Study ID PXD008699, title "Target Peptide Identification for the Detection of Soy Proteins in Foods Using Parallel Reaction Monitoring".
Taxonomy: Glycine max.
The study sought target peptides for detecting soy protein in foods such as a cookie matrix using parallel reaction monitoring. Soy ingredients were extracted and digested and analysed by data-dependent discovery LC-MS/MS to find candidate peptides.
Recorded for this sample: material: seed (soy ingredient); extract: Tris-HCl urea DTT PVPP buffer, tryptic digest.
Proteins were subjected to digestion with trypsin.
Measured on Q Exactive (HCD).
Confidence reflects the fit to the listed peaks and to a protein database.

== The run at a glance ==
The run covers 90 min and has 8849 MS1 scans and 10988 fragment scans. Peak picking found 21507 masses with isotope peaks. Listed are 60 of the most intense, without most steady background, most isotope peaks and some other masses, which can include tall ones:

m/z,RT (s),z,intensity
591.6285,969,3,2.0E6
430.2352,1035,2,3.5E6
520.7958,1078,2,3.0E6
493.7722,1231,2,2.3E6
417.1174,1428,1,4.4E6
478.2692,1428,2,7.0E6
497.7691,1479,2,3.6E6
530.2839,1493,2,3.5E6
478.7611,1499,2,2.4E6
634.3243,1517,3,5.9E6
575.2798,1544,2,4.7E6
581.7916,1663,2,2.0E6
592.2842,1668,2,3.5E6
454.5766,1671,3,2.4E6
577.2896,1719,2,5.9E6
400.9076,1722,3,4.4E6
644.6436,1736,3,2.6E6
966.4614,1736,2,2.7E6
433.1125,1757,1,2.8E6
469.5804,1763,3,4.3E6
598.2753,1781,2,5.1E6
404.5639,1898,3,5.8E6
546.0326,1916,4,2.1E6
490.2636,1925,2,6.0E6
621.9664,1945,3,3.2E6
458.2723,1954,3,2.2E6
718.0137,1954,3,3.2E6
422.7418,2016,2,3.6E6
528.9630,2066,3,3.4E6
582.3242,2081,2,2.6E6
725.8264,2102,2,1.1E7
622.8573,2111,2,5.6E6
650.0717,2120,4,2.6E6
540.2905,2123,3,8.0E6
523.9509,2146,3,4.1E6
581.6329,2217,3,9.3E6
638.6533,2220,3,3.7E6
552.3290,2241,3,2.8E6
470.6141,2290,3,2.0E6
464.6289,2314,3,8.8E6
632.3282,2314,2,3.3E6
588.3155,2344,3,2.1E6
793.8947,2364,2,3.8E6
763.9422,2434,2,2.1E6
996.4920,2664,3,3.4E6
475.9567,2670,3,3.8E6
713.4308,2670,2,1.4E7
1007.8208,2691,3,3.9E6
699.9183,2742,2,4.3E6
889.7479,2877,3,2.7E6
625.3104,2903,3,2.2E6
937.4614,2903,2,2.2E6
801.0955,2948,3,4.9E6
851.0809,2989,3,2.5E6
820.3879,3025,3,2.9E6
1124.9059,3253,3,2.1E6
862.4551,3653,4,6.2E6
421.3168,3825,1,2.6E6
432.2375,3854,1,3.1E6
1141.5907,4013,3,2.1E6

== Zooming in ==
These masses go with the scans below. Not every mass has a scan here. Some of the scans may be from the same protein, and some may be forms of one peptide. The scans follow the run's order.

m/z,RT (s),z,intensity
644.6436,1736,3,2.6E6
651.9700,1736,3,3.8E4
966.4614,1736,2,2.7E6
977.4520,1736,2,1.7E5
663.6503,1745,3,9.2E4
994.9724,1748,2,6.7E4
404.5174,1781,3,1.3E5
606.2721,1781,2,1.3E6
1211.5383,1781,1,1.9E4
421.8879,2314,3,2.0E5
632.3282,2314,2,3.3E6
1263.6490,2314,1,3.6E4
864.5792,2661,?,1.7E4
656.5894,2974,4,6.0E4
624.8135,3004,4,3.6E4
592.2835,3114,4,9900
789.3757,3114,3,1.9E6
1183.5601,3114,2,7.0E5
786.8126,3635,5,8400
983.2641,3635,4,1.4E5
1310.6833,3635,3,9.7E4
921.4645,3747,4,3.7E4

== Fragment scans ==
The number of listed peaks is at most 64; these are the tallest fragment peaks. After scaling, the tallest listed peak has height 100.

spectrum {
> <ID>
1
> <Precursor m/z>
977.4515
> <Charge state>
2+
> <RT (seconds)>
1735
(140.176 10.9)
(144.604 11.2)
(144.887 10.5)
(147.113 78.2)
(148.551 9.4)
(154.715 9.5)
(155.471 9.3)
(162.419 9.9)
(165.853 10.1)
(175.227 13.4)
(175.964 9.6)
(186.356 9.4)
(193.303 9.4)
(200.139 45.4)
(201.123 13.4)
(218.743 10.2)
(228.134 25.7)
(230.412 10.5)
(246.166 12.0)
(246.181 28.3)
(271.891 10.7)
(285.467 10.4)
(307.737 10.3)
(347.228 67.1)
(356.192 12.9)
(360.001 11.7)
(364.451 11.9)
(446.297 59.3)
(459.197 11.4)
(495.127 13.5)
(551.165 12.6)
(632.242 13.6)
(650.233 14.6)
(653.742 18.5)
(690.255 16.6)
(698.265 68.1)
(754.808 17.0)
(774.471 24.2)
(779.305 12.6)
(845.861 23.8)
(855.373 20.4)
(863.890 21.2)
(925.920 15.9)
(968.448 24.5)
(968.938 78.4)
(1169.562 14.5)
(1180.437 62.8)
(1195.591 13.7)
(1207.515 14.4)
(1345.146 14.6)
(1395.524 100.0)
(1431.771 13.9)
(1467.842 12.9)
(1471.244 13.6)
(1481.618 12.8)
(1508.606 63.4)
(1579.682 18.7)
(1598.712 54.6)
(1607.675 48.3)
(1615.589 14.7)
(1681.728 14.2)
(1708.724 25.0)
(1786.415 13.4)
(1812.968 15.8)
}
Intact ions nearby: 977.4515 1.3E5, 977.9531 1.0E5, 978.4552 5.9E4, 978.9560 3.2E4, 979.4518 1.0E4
Best match: NLQGENEEEDSGAIVTVK, carrying a sodium ion in place of a proton (+21.982 Da) at an undetermined site
Confidence: 90%
Identified fragments: 147.113 y1; 200.139 a2; 201.123 VT internal; 228.134 b2; 246.181 y2; 347.228 y3; 356.192 b3; 446.297 y4; 774.471 y8; 855.373 y16-NH3++; 863.890 y16++; 968.448 prec-H2O++; 968.938 prec-NH3++; 1169.562 y11; 1180.437 b10; 1395.524 b13; 1508.606 b14; 1579.682 a15; 1598.712 y15; 1607.675 b15; 1708.724 b16

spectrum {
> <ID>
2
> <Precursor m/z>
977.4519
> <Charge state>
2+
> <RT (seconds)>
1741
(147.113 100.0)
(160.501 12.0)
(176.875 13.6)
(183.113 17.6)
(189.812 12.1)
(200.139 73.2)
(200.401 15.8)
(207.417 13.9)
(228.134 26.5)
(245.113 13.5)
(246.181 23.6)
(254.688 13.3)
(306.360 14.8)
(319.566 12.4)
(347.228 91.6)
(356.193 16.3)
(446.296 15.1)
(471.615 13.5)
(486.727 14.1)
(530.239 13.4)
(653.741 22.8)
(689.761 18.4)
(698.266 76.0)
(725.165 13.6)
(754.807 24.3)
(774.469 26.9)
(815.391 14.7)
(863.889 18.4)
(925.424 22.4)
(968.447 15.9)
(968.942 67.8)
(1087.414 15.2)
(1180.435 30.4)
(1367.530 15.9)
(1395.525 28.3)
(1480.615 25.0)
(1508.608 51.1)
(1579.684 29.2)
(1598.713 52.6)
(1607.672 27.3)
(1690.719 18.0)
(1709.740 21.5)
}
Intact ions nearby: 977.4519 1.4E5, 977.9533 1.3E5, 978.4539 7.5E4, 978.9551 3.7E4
Best match: NLQGENEEEDSGAIVTVK with a sodium ion in place of a proton (+21.982 Da); the site is not settled
Confidence: 40%
Identified fragments: 147.113 y1; 200.139 a2; 228.134 b2; 246.181 y2; 347.228 y3; 356.193 b3; 446.296 y4; 774.469 y8; 863.889 y16++; 968.447 prec-H2O++; 968.942 prec-NH3++; 1180.435 b10; 1367.530 a13; 1395.525 b13; 1480.615 a14; 1508.608 b14; 1579.684 a15; 1598.713 y15; 1607.672 b15; 1690.719 b16-H2O; 1709.740 y16-NH3

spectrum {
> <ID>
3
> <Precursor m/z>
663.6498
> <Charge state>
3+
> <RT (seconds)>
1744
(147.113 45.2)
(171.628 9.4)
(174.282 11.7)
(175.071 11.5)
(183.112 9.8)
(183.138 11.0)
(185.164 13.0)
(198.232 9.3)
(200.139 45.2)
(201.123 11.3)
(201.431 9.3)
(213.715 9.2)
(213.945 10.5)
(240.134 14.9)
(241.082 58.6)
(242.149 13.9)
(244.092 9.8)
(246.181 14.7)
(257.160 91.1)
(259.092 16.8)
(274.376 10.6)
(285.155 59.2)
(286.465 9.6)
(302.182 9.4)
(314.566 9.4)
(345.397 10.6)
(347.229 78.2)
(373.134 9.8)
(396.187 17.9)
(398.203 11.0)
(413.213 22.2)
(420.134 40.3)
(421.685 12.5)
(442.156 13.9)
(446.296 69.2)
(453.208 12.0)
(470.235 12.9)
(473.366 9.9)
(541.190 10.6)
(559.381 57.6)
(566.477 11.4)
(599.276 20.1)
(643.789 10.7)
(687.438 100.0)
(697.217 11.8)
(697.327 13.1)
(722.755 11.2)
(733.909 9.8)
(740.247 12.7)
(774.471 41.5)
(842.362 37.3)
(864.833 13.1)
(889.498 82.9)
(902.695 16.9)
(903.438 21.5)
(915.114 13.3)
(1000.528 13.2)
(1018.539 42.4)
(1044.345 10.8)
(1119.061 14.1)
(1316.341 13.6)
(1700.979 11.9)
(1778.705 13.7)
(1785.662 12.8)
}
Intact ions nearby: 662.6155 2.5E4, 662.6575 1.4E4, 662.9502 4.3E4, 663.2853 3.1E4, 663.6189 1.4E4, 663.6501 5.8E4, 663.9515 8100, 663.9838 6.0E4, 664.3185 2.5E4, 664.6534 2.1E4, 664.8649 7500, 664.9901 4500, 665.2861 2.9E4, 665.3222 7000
Compared with scan 1, the neutral mass is about 35.04 Da heavier. Recurring here: that scan's y1, y2, y3, y4 and y8.
Best match: (cam)-NLQGENEEEDSGAIVTVK
Confidence: 60%
Identified fragments: 147.113 y1; 183.112 VT-H2O internal; 201.123 VT internal; 241.082 EE-H2O internal; 242.149 LQ internal; 244.092 EN internal; 246.181 y2; 257.160 a2; 259.092 EE internal; 285.155 b2; 347.229 y3; 373.134 ENE internal; 396.187 b3-NH3; 413.213 b3; 446.296 y4; 453.208 b4-NH3; 470.235 b4; 559.381 y5; 599.276 b5; 687.438 y7; 774.471 y8; 842.362 b7; 889.498 y9; 1000.528 y10-H2O; 1018.539 y10

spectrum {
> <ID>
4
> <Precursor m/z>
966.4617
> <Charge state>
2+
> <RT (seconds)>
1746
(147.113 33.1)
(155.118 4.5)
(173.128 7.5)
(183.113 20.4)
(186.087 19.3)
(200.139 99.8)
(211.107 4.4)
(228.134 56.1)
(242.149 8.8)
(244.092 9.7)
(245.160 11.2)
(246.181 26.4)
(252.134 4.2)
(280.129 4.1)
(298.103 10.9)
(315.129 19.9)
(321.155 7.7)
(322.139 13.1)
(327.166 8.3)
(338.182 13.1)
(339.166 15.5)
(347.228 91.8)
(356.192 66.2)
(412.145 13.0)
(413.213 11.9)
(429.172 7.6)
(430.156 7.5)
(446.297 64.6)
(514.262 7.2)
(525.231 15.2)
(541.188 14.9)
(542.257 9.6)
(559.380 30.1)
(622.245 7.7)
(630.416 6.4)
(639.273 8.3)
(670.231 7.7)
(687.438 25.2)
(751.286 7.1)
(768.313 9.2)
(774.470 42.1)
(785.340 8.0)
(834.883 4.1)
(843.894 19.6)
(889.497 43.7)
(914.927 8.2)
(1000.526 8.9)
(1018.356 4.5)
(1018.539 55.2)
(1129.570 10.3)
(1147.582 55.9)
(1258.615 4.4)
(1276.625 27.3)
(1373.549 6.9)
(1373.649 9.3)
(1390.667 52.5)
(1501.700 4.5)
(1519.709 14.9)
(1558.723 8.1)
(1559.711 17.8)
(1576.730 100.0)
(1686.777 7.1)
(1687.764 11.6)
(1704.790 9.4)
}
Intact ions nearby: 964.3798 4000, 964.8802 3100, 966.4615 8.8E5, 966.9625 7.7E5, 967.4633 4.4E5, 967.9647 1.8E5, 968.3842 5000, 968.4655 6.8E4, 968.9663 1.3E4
Against scan 1, the neutral mass is about 21.98 Da lighter. The peaks in common include scan 1's b2, b3, y1, y2, y3, y4 and y8. Shifted by that mass: that scan's b13 to 1373.549, y11 to 1147.582, y15 to 1576.730.
Best match: NLQGENEEEDSGAIVTVK
Confidence: 99%
Identified fragments: 147.113 y1; 186.087 QG internal; 200.139 a2; 211.107 b2-NH3; 228.134 b2; 242.149 LQ internal; 244.092 EN internal; 246.181 y2; 315.129 QGE internal; 338.182 b3-H2O; 339.166 b3-NH3; 347.228 y3; 356.192 b3; 413.213 b4; 429.172 QGEN internal; 430.156 GENE internal; 446.297 y4; 514.262 a5; 525.231 b5-NH3; 542.257 b5; 559.380 y5; 630.416 y6; 639.273 b6-NH3; 687.438 y7; 768.313 b7-NH3; 774.470 y8; 785.340 b7; 843.894 y16-H2O++; 889.497 y9; 1000.526 y10-H2O; 1018.539 y10; 1129.570 y11-H2O; 1147.582 y11; 1258.615 y12-H2O; 1276.625 y12; 1373.549 b13; 1373.649 y13-NH3; 1390.667 y13; 1501.700 y14-H2O; 1519.709 y14; 1558.723 y15-H2O; 1559.711 y15-NH3; 1576.730 y15; 1687.764 y16-NH3; 1704.790 y16

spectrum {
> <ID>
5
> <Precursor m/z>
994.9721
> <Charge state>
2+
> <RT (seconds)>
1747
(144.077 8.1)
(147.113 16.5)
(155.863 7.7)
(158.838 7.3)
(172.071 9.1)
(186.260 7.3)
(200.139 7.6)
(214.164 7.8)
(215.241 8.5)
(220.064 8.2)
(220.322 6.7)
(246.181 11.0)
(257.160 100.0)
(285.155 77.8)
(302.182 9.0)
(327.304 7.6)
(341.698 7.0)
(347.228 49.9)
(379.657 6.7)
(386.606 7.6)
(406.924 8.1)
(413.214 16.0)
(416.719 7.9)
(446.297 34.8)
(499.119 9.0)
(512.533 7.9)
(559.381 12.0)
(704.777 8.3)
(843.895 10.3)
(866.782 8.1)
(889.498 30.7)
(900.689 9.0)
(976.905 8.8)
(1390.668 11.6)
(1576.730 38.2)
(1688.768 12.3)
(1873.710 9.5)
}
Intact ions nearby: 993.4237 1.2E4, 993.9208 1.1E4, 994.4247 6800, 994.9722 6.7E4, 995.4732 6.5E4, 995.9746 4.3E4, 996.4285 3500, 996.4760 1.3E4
Relative to scan 4, the neutral mass is about 57.02 Da heavier. The peaks in common include that scan's y1, y2, y3, y4, y5, y9, y13 and y15. Shifted by that mass: scan 4's b2 to 285.155, b3 to 413.214.
Best match: (cam)-NLQGENEEEDSGAIVTVK
Confidence: 85%
Identified fragments: 144.077 a1; 147.113 y1; 172.071 b1; 246.181 y2; 257.160 a2; 285.155 b2; 347.228 y3; 413.214 b3; 446.297 y4; 559.381 y5; 843.895 y16-H2O++; 889.498 y9; 1390.668 y13; 1576.730 y15

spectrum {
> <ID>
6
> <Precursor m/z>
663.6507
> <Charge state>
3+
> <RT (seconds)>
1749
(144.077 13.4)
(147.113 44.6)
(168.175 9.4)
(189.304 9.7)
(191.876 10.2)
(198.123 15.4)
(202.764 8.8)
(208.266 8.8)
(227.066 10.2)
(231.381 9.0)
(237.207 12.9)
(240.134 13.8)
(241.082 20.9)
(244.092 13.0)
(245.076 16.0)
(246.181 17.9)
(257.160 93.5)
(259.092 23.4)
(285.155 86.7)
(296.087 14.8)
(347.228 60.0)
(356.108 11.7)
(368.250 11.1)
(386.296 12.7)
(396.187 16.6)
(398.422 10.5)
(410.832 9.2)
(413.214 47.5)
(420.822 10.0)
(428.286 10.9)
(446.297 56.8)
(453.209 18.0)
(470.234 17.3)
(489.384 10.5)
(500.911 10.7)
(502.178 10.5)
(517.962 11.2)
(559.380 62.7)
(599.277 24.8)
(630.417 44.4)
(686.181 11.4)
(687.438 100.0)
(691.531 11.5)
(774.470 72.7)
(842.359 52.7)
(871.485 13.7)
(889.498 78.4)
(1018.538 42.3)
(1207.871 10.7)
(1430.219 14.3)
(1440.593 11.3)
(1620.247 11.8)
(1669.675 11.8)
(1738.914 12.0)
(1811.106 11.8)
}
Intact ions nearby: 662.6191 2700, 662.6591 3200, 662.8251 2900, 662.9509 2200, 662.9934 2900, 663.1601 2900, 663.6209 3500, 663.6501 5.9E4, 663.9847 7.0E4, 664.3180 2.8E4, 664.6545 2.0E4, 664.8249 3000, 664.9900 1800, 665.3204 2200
The same neutral mass as scan 5, at another charge and at about the same time. Recurring here: scan 5's b2, b3, y1, y2, y3, y4, y5 and y9.
Best match: (cam)-NLQGENEEEDSGAIVTVK
Confidence: 70%
Identified fragments: 144.077 a1; 147.113 y1; 227.066 ED-H2O internal; 241.082 EE-H2O internal; 244.092 EN internal; 245.076 ED internal; 246.181 y2; 257.160 a2; 259.092 EE internal; 285.155 b2; 347.228 y3; 396.187 b3-NH3; 413.214 b3; 428.286 y4-H2O; 446.297 y4; 453.209 b4-NH3; 470.234 b4; 502.178 ENEE internal; 559.380 y5; 599.277 b5; 630.417 y6; 687.438 y7; 774.470 y8; 842.359 b7; 871.485 y9-H2O; 889.498 y9; 1018.538 y10

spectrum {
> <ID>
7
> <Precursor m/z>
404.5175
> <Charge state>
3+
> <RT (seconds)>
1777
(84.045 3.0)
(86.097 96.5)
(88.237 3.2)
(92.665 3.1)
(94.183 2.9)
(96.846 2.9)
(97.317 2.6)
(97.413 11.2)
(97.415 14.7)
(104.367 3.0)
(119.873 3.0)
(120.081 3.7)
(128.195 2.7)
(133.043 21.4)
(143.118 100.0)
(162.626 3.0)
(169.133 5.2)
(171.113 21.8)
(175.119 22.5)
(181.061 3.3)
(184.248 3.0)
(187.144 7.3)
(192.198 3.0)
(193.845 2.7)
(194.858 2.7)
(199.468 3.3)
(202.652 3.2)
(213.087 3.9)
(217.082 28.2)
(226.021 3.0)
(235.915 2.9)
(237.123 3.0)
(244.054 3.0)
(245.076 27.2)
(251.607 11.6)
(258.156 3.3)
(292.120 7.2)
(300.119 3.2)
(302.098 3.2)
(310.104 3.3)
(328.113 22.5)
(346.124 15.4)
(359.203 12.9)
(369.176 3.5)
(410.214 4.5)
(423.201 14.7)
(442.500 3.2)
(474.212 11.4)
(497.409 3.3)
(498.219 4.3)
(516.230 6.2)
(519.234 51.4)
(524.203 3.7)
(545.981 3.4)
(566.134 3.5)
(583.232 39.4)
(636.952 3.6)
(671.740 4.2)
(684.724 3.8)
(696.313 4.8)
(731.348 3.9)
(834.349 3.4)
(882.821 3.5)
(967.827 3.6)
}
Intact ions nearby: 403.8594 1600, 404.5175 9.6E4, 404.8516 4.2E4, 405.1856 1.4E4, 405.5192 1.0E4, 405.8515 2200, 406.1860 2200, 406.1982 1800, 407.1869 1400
Best match: GIDETIC(cam)TM(ox)R
Confidence: 99%
Identified fragments: 84.045 Imm-E-H2O; 86.097 Imm-L/I; 133.043 Imm-C(cam); 143.118 a2; 171.113 b2; 175.119 y1; 217.082 DE-CO internal; 245.076 DE internal; 258.156 y2-CH4SO; 292.120 y4++; 328.113 DET-H2O internal; 346.124 DET internal; 359.203 y3-CH4SO; 423.201 y3; 498.219 b5-H2O; 516.230 b5; 519.234 y4-CH4SO; 583.232 y4; 696.313 y5

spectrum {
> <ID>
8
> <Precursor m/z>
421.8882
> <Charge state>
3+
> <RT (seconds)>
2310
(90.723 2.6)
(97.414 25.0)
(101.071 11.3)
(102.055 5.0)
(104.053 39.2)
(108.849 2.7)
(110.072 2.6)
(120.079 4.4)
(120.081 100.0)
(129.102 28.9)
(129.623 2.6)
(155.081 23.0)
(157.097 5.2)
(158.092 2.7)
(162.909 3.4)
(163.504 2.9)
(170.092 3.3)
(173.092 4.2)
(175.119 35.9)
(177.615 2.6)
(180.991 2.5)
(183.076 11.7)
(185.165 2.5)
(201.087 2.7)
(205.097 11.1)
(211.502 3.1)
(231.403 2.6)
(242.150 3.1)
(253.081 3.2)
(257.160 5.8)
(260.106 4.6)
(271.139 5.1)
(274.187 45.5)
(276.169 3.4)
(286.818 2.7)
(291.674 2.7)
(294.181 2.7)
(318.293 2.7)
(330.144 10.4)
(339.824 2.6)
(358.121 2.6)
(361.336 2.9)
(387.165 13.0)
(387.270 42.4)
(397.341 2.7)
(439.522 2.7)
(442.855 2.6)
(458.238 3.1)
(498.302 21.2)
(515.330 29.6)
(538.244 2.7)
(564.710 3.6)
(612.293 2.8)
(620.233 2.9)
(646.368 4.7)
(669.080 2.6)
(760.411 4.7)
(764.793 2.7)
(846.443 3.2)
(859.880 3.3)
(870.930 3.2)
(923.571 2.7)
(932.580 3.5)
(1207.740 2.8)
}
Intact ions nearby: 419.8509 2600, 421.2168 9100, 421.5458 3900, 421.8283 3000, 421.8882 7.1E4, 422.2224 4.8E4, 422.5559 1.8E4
Best match: EAFGVNMQIVR
Confidence: 99%
Identified fragments: 101.071 Imm-Q; 102.055 a1; 104.053 Imm-M; 120.081 Imm-F; 129.102 GV-CO internal; 157.097 GV internal; 158.092 y1-NH3; 173.092 a2; 175.119 y1; 183.076 b2-H2O; 201.087 b2; 205.097 FG internal; 242.150 QI internal; 257.160 y2-NH3; 260.106 MQ internal; 271.139 GVN internal; 274.187 y2; 330.144 b3-H2O; 387.165 b4-H2O; 387.270 y3; 498.302 y4-NH3; 515.330 y4; 646.368 y5; 760.411 y6

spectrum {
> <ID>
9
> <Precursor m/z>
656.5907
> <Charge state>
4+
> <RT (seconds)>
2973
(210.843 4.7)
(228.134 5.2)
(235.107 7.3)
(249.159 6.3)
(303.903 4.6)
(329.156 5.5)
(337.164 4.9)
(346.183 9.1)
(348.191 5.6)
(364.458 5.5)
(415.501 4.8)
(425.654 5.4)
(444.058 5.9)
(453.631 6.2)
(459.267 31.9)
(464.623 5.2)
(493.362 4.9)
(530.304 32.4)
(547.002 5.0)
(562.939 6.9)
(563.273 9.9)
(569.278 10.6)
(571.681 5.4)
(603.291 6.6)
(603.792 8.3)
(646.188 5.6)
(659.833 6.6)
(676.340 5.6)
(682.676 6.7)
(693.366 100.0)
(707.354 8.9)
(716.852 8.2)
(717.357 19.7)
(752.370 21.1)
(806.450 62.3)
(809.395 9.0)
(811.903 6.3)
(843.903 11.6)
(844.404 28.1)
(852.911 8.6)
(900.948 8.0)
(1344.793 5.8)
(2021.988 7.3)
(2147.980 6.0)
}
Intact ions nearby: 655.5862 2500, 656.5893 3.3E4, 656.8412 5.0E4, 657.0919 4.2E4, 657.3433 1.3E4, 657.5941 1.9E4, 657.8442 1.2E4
Best match: KNAM(ox)FVPHYTLNANSIIYALNGR
Confidence: 98%
Identified fragments: 228.134 LN internal; 235.107 YA internal; 329.156 y3-NH3; 346.183 y3; 348.191 IYA internal; 459.267 y4; 530.304 y5; 603.291 b10++; 603.792 b10++ isotope; 659.833 b11++; 676.340 y6-NH3; 693.366 y6; 707.354 b6; 716.852 b12++; 752.370 b13++; 806.450 y7; 809.395 b14++; 843.903 b15-H2O++; 844.404 b15-NH3++; 852.911 b15++; 900.948 b16-NH3++

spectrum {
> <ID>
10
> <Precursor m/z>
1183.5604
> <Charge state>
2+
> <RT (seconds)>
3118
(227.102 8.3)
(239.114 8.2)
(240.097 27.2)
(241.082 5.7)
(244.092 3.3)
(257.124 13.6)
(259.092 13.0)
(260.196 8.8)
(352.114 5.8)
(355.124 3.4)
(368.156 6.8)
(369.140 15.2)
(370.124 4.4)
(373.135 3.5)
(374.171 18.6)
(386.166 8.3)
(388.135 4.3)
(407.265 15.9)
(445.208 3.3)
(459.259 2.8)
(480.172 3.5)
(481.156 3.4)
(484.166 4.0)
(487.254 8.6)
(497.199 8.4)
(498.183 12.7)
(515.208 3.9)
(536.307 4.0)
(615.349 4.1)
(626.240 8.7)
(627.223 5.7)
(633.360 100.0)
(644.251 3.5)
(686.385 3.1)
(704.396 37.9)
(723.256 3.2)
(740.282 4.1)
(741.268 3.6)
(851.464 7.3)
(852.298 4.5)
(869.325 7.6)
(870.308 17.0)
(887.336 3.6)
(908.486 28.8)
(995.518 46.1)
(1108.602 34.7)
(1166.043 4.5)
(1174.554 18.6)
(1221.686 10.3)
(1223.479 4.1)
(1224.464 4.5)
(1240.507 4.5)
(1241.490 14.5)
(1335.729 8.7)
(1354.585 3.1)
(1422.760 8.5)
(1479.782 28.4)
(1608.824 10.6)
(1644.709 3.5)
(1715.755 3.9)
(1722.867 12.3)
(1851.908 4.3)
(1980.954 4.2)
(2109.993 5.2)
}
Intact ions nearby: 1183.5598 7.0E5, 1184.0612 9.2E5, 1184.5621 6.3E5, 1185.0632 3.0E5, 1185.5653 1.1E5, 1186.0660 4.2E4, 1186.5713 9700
Best match: QQEEENEGSNILSGFAPEFLK
Confidence: 99%
Identified fragments: 227.102 PE internal; 239.114 b2-H2O; 240.097 b2-NH3; 241.082 EE-H2O internal; 244.092 EN internal; 257.124 b2; 259.092 EE internal; 260.196 y2; 355.124 EEN-H2O internal; 368.156 b3-H2O; 369.140 b3-NH3; 370.124 EEE-H2O internal; 373.135 EEN internal; 374.171 PEF internal; 386.166 b3; 388.135 EEE internal; 407.265 y3; 445.208 FAPE internal; 487.254 PEFL internal; 497.199 b4-H2O; 498.183 b4-NH3; 515.208 b4; 536.307 y4; 615.349 y5-H2O; 626.240 b5-H2O; 627.223 b5-NH3; 633.360 y5; 644.251 b5; 686.385 y6-H2O; 704.396 y6; 740.282 b6-H2O; 741.268 b6-NH3; 851.464 y7; 869.325 b7-H2O; 870.308 b7-NH3; 887.336 b7; 908.486 y8; 995.518 y9; 1108.602 y10; 1174.554 prec-H2O++; 1221.686 y11; 1240.507 b11-H2O; 1241.490 b11-NH3; 1335.729 y12; 1354.585 b12-NH3; 1422.760 y13; 1479.782 y14; 1608.824 y15; 1644.709 b15-H2O; 1715.755 b16-H2O; 1722.867 y16; 1851.908 y17; 1980.954 y18; 2109.993 y19

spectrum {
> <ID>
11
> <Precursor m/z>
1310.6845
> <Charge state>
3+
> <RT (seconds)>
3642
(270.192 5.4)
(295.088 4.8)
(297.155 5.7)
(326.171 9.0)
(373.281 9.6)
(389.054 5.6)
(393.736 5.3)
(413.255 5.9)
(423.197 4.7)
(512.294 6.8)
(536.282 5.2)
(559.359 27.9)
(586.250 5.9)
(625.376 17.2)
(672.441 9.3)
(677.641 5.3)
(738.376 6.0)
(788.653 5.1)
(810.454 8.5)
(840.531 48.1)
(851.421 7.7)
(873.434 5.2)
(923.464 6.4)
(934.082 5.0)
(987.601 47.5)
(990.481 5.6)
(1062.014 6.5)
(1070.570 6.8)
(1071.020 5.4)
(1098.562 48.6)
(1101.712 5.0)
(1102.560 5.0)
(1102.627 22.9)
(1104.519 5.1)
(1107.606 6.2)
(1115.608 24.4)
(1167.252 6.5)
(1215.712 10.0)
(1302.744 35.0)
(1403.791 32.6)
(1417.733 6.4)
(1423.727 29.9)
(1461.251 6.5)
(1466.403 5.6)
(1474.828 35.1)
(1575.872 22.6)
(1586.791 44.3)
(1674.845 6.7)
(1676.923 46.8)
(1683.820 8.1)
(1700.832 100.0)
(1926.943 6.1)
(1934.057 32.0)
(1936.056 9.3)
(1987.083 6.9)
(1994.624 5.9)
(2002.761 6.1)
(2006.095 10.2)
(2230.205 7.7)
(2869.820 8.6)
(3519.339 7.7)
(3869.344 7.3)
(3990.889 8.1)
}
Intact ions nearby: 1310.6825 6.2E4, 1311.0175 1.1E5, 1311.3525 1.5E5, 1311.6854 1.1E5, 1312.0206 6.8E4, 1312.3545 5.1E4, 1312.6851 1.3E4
Best match: LRQNIGQNSSPDIYNPQAGSITTATSLDFPALWLLK
Confidence: 99%
Identified fragments: 270.192 b2; 297.155 PQA internal; 326.171 PDI internal; 373.281 y3; 413.255 LWL internal; 512.294 b4; 559.359 y4; 625.376 b5; 672.441 y5; 810.454 b7; 840.531 y7; 987.601 y8; 990.481 b18-NH3++; 1062.014 b20-H2O++; 1070.570 a10; 1071.020 b20++; 1098.562 b10; 1102.627 y9; 1115.608 y21++; 1215.712 y10; 1302.744 y11; 1403.791 y12; 1423.727 b13; 1474.828 y13; 1575.872 y14; 1586.791 b14; 1676.923 y15; 1683.820 b15-NH3; 1700.832 b15; 1934.057 y18; 1987.083 y19-H2O; 2230.205 y21

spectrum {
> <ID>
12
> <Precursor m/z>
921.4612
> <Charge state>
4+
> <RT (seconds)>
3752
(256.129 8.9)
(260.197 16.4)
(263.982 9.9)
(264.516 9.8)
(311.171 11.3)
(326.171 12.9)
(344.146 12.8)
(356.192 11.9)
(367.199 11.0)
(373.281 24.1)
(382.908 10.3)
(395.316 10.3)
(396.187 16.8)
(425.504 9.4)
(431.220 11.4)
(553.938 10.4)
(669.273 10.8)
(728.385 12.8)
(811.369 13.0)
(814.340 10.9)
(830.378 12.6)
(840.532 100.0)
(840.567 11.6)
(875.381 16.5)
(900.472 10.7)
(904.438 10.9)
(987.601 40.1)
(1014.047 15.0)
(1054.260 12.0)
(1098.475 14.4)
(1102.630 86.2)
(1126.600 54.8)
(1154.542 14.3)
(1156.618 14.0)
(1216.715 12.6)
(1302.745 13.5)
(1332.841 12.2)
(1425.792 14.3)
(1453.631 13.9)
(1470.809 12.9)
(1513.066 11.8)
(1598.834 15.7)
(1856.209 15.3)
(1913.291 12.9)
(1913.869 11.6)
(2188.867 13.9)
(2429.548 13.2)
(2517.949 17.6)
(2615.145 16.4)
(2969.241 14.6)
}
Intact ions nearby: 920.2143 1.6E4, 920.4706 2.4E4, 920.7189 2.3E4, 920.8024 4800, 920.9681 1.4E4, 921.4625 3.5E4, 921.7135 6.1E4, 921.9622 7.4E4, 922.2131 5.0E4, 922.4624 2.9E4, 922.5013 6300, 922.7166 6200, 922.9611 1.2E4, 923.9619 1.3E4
Best match: unknown

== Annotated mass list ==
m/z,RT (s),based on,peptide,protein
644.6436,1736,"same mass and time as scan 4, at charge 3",NLQGENEEEDSGAIVTVK,GY2
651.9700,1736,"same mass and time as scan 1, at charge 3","NLQGENEEEDSGAIVTVK and a sodium ion in place of a proton (+21.982 Da), position not fixed by the fragments",GY2
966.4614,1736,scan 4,NLQGENEEEDSGAIVTVK,GY2
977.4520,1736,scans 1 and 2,NLQGENEEEDSGAIVTVK with a sodium ion in place of a proton (+21.982 Da); the site is not settled,GY2
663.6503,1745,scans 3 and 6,(cam)-NLQGENEEEDSGAIVTVK (uncertain),"GY2, if the peptide is right"
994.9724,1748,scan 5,(cam)-NLQGENEEEDSGAIVTVK,GY2
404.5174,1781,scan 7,GIDETIC(cam)TM(ox)R,GY2 (or a close relative)
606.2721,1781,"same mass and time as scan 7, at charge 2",GIDETIC(cam)TM(ox)R,GY2 (or a close relative)
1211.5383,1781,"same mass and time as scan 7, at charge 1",GIDETIC(cam)TM(ox)R,GY2 (or a close relative)
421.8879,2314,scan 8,EAFGVNMQIVR,GY2
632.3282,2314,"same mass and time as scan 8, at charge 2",EAFGVNMQIVR,GY2
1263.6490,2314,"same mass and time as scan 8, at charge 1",EAFGVNMQIVR,GY2
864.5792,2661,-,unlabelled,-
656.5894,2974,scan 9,KNAM(ox)FVPHYTLNANSIIYALNGR,GY2
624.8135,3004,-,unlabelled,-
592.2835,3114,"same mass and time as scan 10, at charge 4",QQEEENEGSNILSGFAPEFLK,GY2
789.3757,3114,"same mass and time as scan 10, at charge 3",QQEEENEGSNILSGFAPEFLK,GY2
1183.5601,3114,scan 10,QQEEENEGSNILSGFAPEFLK,GY2
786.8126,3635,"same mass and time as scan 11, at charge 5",LRQNIGQNSSPDIYNPQAGSITTATSLDFPALWLLK,GY2
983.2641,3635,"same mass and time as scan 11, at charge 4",LRQNIGQNSSPDIYNPQAGSITTATSLDFPALWLLK,GY2
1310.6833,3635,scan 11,LRQNIGQNSSPDIYNPQAGSITTATSLDFPALWLLK,GY2
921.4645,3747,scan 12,unlabelled,-

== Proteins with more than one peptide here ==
- Scans 1, 4, 5, 7, 8, 9, 10 and 11: 6 peptides of Glycinin G2 (GY2, P04405). These scans cover residues 207-256, 301-346 and 356-378 of its 485 residues. 1 of the peptides could also come from a close relative. Scans 2, 3 and 6 may belong here too.